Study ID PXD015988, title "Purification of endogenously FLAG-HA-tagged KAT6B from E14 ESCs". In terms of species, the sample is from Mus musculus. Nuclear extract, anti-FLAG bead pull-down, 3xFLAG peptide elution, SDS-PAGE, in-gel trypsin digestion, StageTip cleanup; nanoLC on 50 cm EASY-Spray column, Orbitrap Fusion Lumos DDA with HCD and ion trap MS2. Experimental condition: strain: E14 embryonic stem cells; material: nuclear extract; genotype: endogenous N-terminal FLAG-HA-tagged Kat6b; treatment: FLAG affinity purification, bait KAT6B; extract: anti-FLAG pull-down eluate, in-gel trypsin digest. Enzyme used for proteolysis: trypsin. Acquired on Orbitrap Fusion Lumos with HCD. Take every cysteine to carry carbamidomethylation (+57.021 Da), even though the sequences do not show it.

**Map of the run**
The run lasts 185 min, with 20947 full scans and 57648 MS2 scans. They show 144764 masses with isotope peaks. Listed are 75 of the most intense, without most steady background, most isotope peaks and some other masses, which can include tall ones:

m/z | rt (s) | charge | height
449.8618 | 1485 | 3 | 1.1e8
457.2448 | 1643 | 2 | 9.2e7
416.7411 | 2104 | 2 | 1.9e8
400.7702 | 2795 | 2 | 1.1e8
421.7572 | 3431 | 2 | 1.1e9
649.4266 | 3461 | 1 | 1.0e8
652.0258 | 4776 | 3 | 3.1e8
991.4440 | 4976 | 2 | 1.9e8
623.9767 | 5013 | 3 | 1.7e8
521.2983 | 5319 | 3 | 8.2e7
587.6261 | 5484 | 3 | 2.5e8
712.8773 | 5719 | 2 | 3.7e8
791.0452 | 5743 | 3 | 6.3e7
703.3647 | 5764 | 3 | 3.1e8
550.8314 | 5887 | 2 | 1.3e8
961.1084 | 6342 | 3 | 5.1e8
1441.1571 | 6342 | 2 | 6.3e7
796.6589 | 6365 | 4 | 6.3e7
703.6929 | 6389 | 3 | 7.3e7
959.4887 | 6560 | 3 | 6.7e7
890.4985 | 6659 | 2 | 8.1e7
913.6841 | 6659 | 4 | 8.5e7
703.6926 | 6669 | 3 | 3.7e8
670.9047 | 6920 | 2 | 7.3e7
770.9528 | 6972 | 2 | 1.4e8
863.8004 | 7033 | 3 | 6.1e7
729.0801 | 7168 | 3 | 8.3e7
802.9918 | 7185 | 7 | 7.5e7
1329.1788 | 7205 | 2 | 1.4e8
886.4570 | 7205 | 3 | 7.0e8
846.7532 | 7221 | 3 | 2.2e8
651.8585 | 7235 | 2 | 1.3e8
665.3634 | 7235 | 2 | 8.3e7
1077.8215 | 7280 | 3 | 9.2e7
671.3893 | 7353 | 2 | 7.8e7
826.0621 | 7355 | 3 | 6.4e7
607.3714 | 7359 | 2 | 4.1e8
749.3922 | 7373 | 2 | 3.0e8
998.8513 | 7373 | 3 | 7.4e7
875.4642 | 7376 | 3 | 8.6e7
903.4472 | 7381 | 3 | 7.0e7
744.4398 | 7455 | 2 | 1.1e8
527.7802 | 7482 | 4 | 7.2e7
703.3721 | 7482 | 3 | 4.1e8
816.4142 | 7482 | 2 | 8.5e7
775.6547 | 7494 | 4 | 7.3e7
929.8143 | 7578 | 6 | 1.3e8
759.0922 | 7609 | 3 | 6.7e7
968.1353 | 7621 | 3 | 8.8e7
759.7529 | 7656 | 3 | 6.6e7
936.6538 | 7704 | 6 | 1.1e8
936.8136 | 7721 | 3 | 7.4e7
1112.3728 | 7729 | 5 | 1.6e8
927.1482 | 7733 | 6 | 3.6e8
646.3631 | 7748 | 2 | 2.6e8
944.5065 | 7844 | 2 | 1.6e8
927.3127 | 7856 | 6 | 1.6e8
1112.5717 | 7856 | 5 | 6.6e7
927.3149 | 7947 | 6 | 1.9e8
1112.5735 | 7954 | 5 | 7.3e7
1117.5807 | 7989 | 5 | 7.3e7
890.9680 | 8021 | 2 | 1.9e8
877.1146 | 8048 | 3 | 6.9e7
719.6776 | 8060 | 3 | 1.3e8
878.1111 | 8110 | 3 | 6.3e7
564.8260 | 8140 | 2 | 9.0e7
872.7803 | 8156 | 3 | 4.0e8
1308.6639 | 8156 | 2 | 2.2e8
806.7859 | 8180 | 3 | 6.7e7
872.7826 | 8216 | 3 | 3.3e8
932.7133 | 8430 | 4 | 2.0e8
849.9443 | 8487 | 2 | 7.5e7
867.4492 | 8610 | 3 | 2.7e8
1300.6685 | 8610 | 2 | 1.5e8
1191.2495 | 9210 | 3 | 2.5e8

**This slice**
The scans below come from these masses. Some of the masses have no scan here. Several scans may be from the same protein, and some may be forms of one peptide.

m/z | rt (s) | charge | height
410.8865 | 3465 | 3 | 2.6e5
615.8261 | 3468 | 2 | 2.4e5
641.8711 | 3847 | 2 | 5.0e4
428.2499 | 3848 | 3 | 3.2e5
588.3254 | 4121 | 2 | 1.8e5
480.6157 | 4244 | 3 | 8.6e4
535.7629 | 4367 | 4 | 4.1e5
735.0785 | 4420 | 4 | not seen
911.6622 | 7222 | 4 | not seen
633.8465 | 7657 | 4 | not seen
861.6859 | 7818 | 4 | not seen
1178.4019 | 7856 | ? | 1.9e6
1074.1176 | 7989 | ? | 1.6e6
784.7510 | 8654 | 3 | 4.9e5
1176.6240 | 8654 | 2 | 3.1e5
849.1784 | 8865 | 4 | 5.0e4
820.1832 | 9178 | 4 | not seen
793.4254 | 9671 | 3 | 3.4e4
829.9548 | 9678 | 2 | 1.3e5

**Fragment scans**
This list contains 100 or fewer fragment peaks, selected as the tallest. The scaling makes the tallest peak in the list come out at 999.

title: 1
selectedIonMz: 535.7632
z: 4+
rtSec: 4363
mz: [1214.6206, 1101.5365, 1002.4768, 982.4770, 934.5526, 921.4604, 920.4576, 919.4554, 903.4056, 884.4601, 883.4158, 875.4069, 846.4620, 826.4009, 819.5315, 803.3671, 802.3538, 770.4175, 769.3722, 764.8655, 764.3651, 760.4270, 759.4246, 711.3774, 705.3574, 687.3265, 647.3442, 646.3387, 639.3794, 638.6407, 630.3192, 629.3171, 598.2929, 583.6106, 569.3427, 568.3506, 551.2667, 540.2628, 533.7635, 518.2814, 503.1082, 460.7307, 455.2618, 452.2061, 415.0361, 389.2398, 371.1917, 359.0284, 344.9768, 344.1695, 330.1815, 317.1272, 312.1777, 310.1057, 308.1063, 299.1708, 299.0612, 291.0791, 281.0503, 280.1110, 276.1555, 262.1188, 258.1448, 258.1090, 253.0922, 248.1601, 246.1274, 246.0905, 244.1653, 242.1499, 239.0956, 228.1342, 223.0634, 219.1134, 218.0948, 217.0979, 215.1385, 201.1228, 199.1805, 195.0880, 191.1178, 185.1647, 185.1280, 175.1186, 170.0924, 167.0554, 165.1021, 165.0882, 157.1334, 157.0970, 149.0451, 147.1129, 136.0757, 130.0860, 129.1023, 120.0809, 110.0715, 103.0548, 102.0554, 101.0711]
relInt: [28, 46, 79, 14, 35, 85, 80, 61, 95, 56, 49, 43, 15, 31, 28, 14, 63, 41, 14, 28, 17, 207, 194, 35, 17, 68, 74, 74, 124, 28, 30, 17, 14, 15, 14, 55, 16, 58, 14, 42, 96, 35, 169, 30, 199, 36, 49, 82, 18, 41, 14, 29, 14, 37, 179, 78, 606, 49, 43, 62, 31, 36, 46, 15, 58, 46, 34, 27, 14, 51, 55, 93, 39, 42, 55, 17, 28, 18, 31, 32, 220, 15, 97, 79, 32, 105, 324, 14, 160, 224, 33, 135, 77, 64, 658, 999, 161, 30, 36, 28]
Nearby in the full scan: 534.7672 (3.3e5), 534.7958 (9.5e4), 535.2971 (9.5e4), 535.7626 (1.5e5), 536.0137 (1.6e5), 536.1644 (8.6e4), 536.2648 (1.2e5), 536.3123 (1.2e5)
Top hit: GVAFNNEGHLVVTDFNNHR
Posterior probability: 0.99
Protein: E3 ubiquitin-protein ligase TRIM71 (Trim71, Q1PSW8)
Ion assignments: y1 175.1186; y2 312.1777; y4 540.2628; y5 687.3265; y5²⁺ 344.1695; y6 802.3538; y7 903.4056; y7²⁺ 452.2061; y8 1002.4768; y9 1101.5365; y9²⁺ 551.2667; y10 1214.6206; y13²⁺ 769.3722; y14²⁺ 826.4009; y15²⁺ 883.4158; b2 157.0970; b3 228.1342; y4-NH3²⁺ 262.1188; a2 129.1023; imm. E 102.0554; imm. H 110.0715; imm. F 120.0809
Likely also present: HDVVFLITK, charge 2, m/z 536.31; its peaks: y1 147.1129; y2 248.1601; b2 253.0922; b5 598.2929; b6 711.3774; y7 819.5315; y8 934.5526

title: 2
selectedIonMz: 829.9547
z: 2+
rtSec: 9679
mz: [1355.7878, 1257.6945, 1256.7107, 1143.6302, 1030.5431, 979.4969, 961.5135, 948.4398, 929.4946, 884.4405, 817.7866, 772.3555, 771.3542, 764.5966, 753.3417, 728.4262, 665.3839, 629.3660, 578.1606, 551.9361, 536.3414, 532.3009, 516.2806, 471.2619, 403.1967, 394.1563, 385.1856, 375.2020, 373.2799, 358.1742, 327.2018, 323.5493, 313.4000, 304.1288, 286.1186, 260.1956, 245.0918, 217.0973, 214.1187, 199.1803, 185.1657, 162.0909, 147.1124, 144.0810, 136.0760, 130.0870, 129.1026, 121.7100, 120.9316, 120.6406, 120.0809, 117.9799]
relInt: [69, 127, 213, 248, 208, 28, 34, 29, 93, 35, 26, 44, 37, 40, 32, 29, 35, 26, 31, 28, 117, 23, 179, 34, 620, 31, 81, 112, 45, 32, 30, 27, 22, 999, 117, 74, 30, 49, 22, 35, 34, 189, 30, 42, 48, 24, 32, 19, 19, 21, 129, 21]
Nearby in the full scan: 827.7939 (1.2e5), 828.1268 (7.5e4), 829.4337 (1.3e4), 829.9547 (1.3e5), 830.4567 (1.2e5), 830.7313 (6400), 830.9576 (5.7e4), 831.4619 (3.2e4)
Top hit: [+42.0106]-FNVLLTTYEYIIK
Posterior probability: 0.85
Protein: SWI/SNF-related matrix-associated actin-dependent regulator of chromatin subfamily A member 4 (Smarca4, Q3TKT4) (or a close relative)
Ion assignments: y1 147.1124; y2 260.1956; y3 373.2799; y4 536.3414; y5 665.3839; y7 929.4946; y8 1030.5431; y9 1143.6302; y10 1256.7107; y11 1355.7878; b2 304.1288; b3 403.1967; b4 516.2806; b5 629.3660; y1-H2O 129.1026; y1-NH3 130.0870; b2-H2O 286.1186; b3-H2O 385.1856; a1 162.0909; a3 375.2020; NV internal 214.1187; NVL internal 327.2018; imm. F 120.0809; imm. Y 136.0760

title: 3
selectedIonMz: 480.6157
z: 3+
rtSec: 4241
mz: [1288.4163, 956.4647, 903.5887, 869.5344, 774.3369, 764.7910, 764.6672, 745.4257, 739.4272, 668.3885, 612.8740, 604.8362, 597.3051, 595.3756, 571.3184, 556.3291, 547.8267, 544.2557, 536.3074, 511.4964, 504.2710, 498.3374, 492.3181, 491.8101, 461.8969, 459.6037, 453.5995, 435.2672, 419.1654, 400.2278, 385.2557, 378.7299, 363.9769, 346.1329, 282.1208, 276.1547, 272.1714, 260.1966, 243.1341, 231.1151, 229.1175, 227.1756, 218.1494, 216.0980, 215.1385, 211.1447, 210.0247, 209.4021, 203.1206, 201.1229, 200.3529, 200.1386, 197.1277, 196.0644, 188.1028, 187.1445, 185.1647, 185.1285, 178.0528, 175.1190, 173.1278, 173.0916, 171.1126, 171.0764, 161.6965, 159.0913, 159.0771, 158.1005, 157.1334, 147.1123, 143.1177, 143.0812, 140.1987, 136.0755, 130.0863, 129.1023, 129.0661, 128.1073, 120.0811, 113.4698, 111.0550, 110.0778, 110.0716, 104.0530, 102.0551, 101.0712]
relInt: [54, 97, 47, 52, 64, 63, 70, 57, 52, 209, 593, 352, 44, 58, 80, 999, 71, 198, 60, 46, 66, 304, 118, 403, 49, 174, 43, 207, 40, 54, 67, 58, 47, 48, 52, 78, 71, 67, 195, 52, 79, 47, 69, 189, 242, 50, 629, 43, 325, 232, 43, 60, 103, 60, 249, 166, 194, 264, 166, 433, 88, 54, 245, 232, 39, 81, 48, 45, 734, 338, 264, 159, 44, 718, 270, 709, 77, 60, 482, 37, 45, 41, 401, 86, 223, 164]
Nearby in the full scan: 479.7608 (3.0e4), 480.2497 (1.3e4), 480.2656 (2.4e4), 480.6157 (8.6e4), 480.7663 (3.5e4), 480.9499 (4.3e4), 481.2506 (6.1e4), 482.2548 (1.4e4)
Top hit: NTLELITVRPQR
Posterior probability: 0.99
Protein: Anillin (Anln, Q8K298)
Ion assignments: y1 175.1190; y3 400.2278; y4 556.3291; y6²⁺ 378.7299; y7 869.5344; y7²⁺ 435.2672; y8²⁺ 491.8101; y10²⁺ 612.8740; b2 216.0980; b5 571.3184; y6-NH3 739.4272; y9-NH3²⁺ 547.8267; a2 188.1028; imm. Q 101.0712; imm. E 102.0551

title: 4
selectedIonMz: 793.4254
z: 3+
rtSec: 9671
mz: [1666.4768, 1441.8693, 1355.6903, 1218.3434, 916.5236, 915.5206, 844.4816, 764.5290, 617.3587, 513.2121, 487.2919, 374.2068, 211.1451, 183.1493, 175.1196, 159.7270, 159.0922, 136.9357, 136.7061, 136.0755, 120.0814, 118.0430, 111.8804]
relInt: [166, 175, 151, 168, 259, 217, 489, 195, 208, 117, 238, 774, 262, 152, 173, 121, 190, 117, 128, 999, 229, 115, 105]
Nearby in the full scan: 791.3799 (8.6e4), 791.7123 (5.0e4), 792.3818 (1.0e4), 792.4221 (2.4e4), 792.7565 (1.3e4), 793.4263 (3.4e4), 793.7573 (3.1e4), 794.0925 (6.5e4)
Top hit: [+26.0157]-LAYLLQQTDEYVANLTELVR
Posterior probability: 0.40
Protein: SWI/SNF-related matrix-associated actin-dependent regulator of chromatin subfamily A member 4 (Smarca4, Q3TKT4), if the peptide is right
Ion assignments: y1 175.1196; y5 617.3587; y7 844.4816; y8 915.5206; b2 211.1451; b3 374.2068; b4 487.2919; a2 183.1493; imm. Y 136.0755

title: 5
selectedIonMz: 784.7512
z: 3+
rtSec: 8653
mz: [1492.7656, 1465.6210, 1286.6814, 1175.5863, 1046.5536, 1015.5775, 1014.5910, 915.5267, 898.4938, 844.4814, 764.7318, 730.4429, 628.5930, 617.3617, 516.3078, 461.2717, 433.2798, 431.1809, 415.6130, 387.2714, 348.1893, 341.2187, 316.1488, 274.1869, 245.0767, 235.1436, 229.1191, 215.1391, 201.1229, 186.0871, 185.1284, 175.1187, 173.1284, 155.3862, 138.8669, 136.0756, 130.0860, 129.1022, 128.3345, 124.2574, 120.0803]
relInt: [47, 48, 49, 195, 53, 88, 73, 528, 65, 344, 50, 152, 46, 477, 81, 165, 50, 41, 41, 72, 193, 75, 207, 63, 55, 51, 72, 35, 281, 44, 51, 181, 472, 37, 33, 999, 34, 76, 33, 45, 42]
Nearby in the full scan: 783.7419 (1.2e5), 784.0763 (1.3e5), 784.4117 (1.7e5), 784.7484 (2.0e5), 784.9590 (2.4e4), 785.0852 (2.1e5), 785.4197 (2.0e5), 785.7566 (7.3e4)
Top hit: LAYLLQQTDEYVANLTELVR
Posterior probability: 0.99
Protein: SWI/SNF-related matrix-associated actin-dependent regulator of chromatin subfamily A member 4 (Smarca4, Q3TKT4)
Ion assignments: y1 175.1187; y2 274.1869; y3 387.2714; y4 516.3078; y5 617.3617; y6 730.4429; y7 844.4814; y8 915.5267; y9 1014.5910; b2 185.1284; b3 348.1893; b4 461.2717; b9 1046.5536; b10 1175.5863; y8-NH3 898.4938; a4 433.2798; AN internal 186.0871; LT internal 215.1391; DE internal 245.0767; imm. Y 136.0756

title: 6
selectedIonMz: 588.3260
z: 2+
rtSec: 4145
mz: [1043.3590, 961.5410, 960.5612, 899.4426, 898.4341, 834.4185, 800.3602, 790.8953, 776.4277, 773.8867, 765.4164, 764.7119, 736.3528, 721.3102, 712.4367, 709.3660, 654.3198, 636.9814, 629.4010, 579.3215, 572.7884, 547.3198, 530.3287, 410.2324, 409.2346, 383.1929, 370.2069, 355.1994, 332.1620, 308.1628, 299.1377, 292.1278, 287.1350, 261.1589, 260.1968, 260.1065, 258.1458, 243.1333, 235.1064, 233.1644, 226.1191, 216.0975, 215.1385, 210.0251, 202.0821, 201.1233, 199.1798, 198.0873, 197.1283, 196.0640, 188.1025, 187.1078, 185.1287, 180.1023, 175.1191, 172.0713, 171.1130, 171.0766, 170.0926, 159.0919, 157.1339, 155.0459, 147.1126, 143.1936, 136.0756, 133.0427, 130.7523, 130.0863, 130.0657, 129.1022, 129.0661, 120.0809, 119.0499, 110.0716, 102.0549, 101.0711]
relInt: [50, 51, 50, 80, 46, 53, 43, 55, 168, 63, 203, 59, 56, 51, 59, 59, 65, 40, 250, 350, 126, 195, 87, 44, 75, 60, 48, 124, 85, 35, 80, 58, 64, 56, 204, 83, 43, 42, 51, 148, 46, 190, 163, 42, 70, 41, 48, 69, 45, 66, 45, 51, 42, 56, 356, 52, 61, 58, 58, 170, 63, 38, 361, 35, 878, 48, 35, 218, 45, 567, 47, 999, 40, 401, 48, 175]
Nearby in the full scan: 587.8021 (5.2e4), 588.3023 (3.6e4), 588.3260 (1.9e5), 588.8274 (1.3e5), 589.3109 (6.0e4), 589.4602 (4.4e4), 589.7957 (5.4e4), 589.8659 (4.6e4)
Top hit: QSALM[+15.9949]VNGVLK
Posterior probability: 0.99
Protein: SWI/SNF-related matrix-associated actin-dependent regulator of chromatin subfamily A member 4 (Smarca4, Q3TKT4)
Ion assignments: y1 147.1126; y2 260.1968; y5 530.3287; y6 629.4010; y7 776.4277; y9 960.5612; b2 216.0975; b3 287.1350; y1-H2O 129.1022; y1-NH3 130.0863; y7-CH4SO 712.4367; b2-H2O 198.0873; b4-NH3 383.1929; b8-NH3 800.3602; a1 101.0711; a2 188.1025; p-H2O²⁺ 579.3215; ALM[+15.9949] internal 332.1620; VNGV internal 370.2069

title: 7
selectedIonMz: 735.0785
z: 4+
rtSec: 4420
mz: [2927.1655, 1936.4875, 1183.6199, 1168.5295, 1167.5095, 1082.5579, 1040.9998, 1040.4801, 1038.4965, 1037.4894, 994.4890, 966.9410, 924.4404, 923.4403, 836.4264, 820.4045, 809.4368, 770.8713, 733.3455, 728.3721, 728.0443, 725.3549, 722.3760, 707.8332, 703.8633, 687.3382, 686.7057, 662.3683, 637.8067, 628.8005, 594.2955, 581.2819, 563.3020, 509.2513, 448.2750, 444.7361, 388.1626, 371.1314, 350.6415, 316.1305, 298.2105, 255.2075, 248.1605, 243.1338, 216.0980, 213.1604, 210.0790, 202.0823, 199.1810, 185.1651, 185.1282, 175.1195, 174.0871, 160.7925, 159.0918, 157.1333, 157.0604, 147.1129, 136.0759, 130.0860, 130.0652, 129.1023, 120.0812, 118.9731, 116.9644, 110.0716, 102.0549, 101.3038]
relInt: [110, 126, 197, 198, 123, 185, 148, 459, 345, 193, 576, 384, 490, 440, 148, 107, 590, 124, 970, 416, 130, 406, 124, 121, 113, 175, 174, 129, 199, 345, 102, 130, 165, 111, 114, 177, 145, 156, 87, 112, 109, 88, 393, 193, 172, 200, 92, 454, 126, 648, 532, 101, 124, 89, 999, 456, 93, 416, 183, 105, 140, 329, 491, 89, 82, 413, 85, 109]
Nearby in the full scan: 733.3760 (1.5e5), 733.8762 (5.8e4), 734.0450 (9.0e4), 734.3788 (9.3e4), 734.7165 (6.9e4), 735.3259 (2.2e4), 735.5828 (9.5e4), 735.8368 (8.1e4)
Top hit: no reliable match

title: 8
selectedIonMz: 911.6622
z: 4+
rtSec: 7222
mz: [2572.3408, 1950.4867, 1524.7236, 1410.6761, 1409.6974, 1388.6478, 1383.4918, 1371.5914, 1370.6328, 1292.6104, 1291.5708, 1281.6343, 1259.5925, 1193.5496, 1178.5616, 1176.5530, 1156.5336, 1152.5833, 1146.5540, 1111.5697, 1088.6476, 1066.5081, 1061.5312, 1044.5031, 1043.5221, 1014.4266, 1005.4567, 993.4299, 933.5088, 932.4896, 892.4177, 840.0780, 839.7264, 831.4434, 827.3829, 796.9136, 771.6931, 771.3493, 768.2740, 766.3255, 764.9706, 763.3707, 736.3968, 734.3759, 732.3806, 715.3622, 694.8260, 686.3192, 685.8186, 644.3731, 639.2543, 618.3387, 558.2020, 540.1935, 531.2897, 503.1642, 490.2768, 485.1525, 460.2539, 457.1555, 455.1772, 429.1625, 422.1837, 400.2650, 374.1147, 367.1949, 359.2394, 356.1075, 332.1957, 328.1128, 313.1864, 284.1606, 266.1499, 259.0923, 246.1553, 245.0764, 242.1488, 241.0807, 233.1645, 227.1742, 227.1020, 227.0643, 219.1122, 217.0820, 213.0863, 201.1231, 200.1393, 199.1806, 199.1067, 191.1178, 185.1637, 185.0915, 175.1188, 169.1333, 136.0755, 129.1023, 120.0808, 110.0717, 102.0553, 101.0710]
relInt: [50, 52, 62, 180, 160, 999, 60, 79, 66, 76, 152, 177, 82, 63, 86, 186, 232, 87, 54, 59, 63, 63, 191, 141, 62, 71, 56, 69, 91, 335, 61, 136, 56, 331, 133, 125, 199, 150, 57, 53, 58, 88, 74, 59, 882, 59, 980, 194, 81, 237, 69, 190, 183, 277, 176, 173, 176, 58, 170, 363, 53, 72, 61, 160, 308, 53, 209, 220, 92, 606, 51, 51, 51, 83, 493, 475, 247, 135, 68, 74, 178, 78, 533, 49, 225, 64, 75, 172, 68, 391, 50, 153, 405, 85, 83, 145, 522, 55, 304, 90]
Top hit: AFLQAILEHEEQDEEEDEVPDDETVNQMIAR isolated at M+1
Posterior probability: 0.90
Protein: SWI/SNF-related matrix-associated actin-dependent regulator of chromatin subfamily A member 4 (Smarca4, Q3TKT4)
Ion assignments: y1 175.1188; y2 246.1553; y3 359.2394; y4 490.2768; y5 618.3387; y6 732.3806; y7 831.4434; y8 932.4896; y9 1061.5312; y10 1176.5530; y11 1291.5708; y12 1388.6478; y12²⁺ 694.8260; b2 219.1122; b3 332.1957; b4 460.2539; b5 531.2897; b6 644.3731; b10 1152.5833; b11 1281.6343; b12 1409.6974; b13 1524.7236; b14²⁺ 827.3829; y6-NH3 715.3622; y9-H2O 1043.5221; y9-NH3 1044.5031; y12-H2O 1370.6328; y12-NH3 1371.5914; y12-H2O²⁺ 685.8186; y12-NH3²⁺ 686.3192; a2 191.1178; PD-CO internal 185.0915; IL-CO internal 199.1806; TV internal 201.1231; PD internal 213.0863; DE-CO internal 217.0820; DE-H2O internal 227.0643; IL internal 227.1742; EE-H2O internal 241.0807; LQ internal 242.1488; DE internal 245.0764; EE internal 259.0923; LQA internal 313.1864; PDD internal 328.1128; DEE-H2O internal 356.1075; DEE internal 374.1147; PDDE internal 457.1555; PDDET internal 558.2020; imm. Q 101.0710; imm. E 102.0553; imm. H 110.0717; imm. F 120.0808

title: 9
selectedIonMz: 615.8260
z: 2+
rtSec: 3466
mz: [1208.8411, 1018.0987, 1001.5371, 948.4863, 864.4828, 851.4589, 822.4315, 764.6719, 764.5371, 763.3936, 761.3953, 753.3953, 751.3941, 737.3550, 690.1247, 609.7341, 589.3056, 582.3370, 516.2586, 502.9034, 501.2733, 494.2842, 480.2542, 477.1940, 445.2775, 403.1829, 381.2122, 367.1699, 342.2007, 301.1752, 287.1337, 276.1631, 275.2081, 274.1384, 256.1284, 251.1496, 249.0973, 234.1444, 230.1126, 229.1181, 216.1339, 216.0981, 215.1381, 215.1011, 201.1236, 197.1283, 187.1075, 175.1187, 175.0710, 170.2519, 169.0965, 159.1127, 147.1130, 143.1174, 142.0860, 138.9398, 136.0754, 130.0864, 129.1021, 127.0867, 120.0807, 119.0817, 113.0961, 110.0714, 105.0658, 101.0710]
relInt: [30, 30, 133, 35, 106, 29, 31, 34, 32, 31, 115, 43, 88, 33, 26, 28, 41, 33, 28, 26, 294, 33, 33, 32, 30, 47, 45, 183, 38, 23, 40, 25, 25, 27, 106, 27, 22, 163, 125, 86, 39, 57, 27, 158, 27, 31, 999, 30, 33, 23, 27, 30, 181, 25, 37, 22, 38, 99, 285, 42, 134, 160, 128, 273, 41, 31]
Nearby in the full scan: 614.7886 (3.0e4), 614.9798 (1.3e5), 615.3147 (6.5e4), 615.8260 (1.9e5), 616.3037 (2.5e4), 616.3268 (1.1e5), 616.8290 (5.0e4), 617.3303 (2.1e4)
Top hit: TQHLQELFSK
Posterior probability: 0.99
Protein: Probable ATP-dependent RNA helicase DDX20 (Ddx20, Q9JJY4)
Ion assignments: y1 147.1130; y2 234.1444; y3 381.2122; y6 751.3941; y7 864.4828; y8 1001.5371; y8²⁺ 501.2733; b2 230.1126; b3 367.1699; b4 480.2542; b6 737.3550; y1-H2O 129.1021; y1-NH3 130.0864; y2-H2O 216.1339; imm. Q 101.0710; imm. H 110.0714; imm. F 120.0807

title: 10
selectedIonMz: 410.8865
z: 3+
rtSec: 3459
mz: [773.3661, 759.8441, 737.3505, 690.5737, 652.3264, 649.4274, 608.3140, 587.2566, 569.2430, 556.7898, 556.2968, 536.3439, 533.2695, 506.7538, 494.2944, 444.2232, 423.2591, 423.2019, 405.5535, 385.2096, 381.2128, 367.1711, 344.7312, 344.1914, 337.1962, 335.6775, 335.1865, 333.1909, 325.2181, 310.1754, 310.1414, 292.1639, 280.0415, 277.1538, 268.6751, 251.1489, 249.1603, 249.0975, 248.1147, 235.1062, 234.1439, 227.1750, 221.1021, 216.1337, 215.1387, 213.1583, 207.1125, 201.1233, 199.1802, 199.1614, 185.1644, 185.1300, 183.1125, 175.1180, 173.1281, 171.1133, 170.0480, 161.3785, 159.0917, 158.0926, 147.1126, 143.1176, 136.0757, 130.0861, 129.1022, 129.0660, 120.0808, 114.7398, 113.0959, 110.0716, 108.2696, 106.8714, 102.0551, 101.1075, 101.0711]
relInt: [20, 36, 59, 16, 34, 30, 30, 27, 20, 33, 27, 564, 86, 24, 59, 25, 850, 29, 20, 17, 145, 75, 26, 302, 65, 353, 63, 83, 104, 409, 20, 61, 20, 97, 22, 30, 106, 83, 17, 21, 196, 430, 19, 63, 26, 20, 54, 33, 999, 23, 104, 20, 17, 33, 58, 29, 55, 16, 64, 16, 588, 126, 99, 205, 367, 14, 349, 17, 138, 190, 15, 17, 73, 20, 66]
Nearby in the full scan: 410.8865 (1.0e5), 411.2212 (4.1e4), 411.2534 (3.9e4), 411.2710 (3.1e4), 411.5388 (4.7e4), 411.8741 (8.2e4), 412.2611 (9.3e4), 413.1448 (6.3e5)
The same neutral mass as scan 9, at another charge and at about the same time. The peaks in common include that scan's b3, b6, y1, y2 and y3.
Top hit: TQHLQELFSK
Posterior probability: 0.99
Protein: Probable ATP-dependent RNA helicase DDX20 (Ddx20, Q9JJY4)
Ion assignments: y1 147.1126; y2 234.1439; y3 381.2128; y4 494.2944; b3 367.1711; b5 608.3140; b6 737.3505; y1-H2O 129.1022; y1-NH3 130.0861; y2-H2O 216.1337; y9-H2O²⁺ 556.2968; y9-NH3²⁺ 556.7898; imm. Q 101.0711; imm. K 101.1075; imm. E 102.0551; imm. H 110.0716; imm. F 120.0808

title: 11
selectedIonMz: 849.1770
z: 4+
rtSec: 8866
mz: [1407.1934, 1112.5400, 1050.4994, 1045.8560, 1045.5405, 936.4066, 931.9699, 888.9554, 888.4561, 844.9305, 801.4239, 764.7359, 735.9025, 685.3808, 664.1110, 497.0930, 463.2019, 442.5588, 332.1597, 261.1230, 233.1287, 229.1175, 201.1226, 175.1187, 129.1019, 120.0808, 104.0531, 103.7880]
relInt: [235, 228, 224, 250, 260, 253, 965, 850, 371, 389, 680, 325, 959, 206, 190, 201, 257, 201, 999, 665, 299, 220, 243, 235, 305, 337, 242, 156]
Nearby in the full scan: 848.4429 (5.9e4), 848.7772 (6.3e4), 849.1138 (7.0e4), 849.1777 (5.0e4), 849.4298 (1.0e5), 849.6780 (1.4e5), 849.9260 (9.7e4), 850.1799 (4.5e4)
Top hit: [+42.0106]-AFAMIIDKLEEDISSSMTNSTAASRPPVTLR
Posterior probability: 0.40
Protein: Poly(rC)-binding protein 2 (Pcbp2, Q61990), if the peptide is right
Ion assignments: y1 175.1187; y13²⁺ 685.3808; y14²⁺ 735.9025; y15²⁺ 801.4239; y17²⁺ 888.4561; y18²⁺ 931.9699; b2 261.1230; b3 332.1597; b4 463.2019; a2 233.1287; IS internal 201.1226; ID internal 229.1175; imm. M 104.0531; imm. F 120.0808

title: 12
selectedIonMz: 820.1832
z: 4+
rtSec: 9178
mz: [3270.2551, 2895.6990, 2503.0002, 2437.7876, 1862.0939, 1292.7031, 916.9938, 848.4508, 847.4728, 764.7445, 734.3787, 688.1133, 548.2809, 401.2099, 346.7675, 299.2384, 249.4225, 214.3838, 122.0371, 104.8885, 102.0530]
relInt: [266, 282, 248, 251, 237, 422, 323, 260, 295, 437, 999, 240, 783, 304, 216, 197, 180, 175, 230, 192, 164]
Top hit: GPPGPAAASAAQQLGLGPPFAGAPFSILSVFPER isolated at M+2
Posterior probability: 0.50
Other contenders: GPPGPAAASAAQ[+0.9840]QLGLGPPFAGAPFSILSVFPER isolated at M+1, probability 0.05; GPPGPAAASAAQQ[+0.9840]LGLGPPFAGAPFSILSVFPER isolated at M+1, probability 0.05
Protein: E3 ubiquitin-protein ligase TRIM71 (Trim71, Q1PSW8), if the peptide is right
Ion assignments (best match): y3 401.2099; y6 734.3787; y7 847.4728; b7 548.2809

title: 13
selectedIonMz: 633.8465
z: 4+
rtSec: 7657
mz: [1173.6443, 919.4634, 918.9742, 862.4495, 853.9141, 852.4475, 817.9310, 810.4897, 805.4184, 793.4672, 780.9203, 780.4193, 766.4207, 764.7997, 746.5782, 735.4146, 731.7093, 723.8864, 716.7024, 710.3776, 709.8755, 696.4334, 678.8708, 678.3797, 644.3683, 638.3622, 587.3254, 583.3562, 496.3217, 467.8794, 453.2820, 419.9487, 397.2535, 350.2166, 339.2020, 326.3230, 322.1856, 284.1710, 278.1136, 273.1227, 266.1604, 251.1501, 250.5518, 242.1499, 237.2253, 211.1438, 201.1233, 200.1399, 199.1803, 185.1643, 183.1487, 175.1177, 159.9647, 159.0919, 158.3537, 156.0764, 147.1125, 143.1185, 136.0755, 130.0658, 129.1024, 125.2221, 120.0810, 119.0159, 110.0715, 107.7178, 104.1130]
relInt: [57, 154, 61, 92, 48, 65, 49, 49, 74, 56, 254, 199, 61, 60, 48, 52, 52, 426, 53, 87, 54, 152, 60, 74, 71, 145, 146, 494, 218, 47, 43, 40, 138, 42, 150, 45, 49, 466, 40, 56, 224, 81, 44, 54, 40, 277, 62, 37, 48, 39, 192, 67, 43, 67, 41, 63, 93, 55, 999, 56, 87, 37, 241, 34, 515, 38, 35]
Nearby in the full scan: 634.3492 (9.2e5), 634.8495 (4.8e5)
Top hit: LPLQWVDIAHLCLYNLSVIHK
Posterior probability: 0.99
Protein: Metal-response element-binding transcription factor 2 (Mtf2, Q02395)
Ion assignments: y1 147.1125; y2 284.1710; y3 397.2535; y4 496.3217; y5 583.3562; y6 696.4334; y7 810.4897; b2 211.1438; b5 638.3622; b7 852.4475; b10 1173.6443; b10²⁺ 587.3254; b12²⁺ 723.8864; b13²⁺ 780.4193; b15²⁺ 918.9742; y1-H2O 129.1024; y2-H2O 266.1604; y7-NH3 793.4672; a2 183.1487; LS internal 201.1233; LQ internal 242.1499; HL internal 251.1501; YN internal 278.1136; IAH internal 322.1856; PLQ internal 339.2020; VIH internal 350.2166; imm. H 110.0715; imm. Y 136.0755; imm. W 159.0919; b13²⁺ iso1 780.9203

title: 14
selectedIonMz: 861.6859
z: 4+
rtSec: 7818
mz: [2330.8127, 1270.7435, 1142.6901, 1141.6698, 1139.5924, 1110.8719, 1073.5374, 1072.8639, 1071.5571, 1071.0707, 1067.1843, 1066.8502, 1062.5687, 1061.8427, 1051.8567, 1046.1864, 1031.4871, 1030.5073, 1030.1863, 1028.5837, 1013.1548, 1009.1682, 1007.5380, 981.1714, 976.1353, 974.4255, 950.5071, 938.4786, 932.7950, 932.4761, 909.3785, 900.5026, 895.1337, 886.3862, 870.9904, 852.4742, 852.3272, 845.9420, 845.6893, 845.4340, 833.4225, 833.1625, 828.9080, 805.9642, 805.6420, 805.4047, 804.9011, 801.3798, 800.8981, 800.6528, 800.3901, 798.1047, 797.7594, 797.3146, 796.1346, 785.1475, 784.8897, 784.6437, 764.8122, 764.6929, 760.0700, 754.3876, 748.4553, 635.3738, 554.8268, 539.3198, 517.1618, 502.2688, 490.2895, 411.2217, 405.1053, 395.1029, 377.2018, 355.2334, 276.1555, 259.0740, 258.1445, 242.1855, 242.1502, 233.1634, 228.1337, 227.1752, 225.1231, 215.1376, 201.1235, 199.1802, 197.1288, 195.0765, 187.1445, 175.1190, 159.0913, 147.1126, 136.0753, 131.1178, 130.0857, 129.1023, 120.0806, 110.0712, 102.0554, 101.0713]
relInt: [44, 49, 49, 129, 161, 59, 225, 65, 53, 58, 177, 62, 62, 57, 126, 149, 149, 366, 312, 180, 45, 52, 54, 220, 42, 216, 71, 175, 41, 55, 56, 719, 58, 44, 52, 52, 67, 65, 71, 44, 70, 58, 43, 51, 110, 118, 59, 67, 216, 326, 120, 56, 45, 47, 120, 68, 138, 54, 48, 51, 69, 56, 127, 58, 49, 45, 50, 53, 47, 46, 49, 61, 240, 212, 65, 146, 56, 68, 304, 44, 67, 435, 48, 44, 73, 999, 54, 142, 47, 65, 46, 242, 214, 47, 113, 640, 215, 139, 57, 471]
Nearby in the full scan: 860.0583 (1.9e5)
Top hit: ILQM[+15.9949]EEEYIHQLCEDIIQLKPDVVITEK isolated at M+1
Posterior probability: 0.80
Protein: T-complex protein 1 subunit gamma (Cct3, P80318), if the peptide is right
Ion assignments: y1 147.1126; y2 276.1555; y3 377.2018; y4 490.2895; y8 900.5026; y9 1028.5837; y10 1141.6698; y11²⁺ 635.3738; y13²⁺ 748.4553; y14²⁺ 805.9642; y16²⁺ 950.5071; y18²⁺ 1071.0707; y19²⁺ 1139.5924; y19³⁺ 760.0700; y20³⁺ 797.7594; y22³⁺ 895.1337; y24³⁺ 981.1714; y25³⁺ 1030.1863; y26³⁺ 1072.8639; y26⁴⁺ 804.9011; b2 227.1752; b3 355.2334; b4 502.2688; b15²⁺ 974.4255; y1-H2O 129.1023; y1-NH3 130.0857; y2-H2O 258.1445; y18-NH3²⁺ 1062.5687; a2 199.1802; IT-CO internal 187.1445; IT-H2O internal 197.1288; IT internal 215.1376; LQ internal 242.1502; LK internal 242.1855; CED internal 405.1053; PDVV internal 411.2217; imm. Q 101.0713; imm. E 102.0554; imm. H 110.0712; imm. Y 136.0753

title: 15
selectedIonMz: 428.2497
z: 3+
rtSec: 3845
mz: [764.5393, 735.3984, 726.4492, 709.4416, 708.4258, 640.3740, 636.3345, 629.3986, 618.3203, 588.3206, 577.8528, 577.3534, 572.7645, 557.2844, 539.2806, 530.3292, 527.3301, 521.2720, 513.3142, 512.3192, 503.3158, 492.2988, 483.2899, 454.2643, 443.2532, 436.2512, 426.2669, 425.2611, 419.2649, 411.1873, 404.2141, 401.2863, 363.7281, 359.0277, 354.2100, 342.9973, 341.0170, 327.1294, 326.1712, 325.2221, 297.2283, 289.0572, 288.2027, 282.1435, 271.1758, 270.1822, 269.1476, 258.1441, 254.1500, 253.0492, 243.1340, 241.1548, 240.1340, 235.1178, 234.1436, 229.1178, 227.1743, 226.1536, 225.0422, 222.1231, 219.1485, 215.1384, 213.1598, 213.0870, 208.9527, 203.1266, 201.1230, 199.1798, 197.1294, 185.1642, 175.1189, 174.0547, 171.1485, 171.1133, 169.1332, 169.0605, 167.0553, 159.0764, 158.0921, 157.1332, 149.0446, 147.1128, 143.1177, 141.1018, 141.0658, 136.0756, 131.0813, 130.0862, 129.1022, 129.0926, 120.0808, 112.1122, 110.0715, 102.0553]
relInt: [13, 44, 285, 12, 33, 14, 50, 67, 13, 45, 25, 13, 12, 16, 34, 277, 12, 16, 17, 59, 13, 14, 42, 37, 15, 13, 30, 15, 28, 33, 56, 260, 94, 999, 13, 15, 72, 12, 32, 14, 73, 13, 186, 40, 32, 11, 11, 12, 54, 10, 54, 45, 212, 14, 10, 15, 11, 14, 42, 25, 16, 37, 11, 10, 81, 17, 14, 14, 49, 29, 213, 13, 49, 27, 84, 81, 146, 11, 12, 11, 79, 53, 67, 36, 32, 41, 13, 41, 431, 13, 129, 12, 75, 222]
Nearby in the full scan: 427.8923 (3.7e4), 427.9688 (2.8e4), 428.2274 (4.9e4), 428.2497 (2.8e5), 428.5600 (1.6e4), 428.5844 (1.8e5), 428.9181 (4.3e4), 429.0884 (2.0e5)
Top hit: EGLEKPVEIIR
Posterior probability: 0.99
Protein: Probable ATP-dependent RNA helicase DDX20 (Ddx20, Q9JJY4)
Ion assignments: y1 175.1189; y2 288.2027; y3 401.2863; y4 530.3292; y5 629.3986; y6 726.4492; y6²⁺ 363.7281; y8²⁺ 492.2988; y10²⁺ 577.3534; y1-NH3 158.0921; y2-NH3 271.1758; y4-H2O 512.3192; y7-NH3²⁺ 419.2649; y8-H2O²⁺ 483.2899; b2-H2O 169.0605; b3-H2O 282.1435; b4-H2O 411.1873; b5-H2O 539.2806; b6-H2O 636.3345; b7-H2O 735.3984; a1 102.0553; a2 159.0764; KPV internal 325.2221; PVE internal 326.1712; EKPV internal 454.2643

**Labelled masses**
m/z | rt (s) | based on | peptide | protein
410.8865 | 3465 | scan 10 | TQHLQELFSK | Ddx20
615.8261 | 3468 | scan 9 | TQHLQELFSK | Ddx20
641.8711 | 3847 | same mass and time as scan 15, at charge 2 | EGLEKPVEIIR | Ddx20
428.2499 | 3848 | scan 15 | EGLEKPVEIIR | Ddx20
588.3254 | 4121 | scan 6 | QSALM[+15.9949]VNGVLK | Smarca4
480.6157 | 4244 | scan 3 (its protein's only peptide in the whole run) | NTLELITVRPQR | Anln (rests on one peptide)
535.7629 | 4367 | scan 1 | GVAFNNEGHLVVTDFNNHR | Trim71
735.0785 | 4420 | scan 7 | unknown | -
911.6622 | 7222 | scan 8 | AFLQAILEHEEQDEEEDEVPDDETVNQMIAR isolated at M+1 | Smarca4
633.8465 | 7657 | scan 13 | LPLQWVDIAHLCLYNLSVIHK | Mtf2
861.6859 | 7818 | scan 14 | ILQM[+15.9949]EEEYIHQLCEDIIQLKPDVVITEK isolated at M+1 (uncertain) | Cct3, if the peptide is right
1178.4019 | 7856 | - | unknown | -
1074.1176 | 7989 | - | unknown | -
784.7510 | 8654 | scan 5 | LAYLLQQTDEYVANLTELVR | Smarca4
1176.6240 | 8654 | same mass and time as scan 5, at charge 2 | LAYLLQQTDEYVANLTELVR | Smarca4
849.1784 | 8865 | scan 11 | [+42.0106]-AFAMIIDKLEEDISSSMTNSTAASRPPVTLR (only a guess) | Pcbp2, if the peptide is right
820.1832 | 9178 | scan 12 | GPPGPAAASAAQQLGLGPPFAGAPFSILSVFPER isolated at M+2 (only a guess) | Trim71, if the peptide is right
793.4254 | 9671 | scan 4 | [+26.0157]-LAYLLQQTDEYVANLTELVR (only a guess) | Smarca4, if the peptide is right
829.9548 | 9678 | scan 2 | [+42.0106]-FNVLLTTYEYIIK | Smarca4 (or a close relative)

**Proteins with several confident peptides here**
- Scans 2, 5, 6 and 8: 4 peptides of SWI/SNF-related matrix-associated actin-dependent regulator of chromatin subfamily A member 4 (Smarca4, Q3TKT4). These scans cover residues 550-569, 745-755, 853-865 and 1245-1275 of its 1613 residues. 1 of the peptides could also come from a close relative. Scan 4 may belong here too.
- Scans 9, 10 and 15: 2 peptides of Probable ATP-dependent RNA helicase DDX20 (Ddx20, Q9JJY4). These scans cover residues 298-307 and 605-615 of its 825 residues.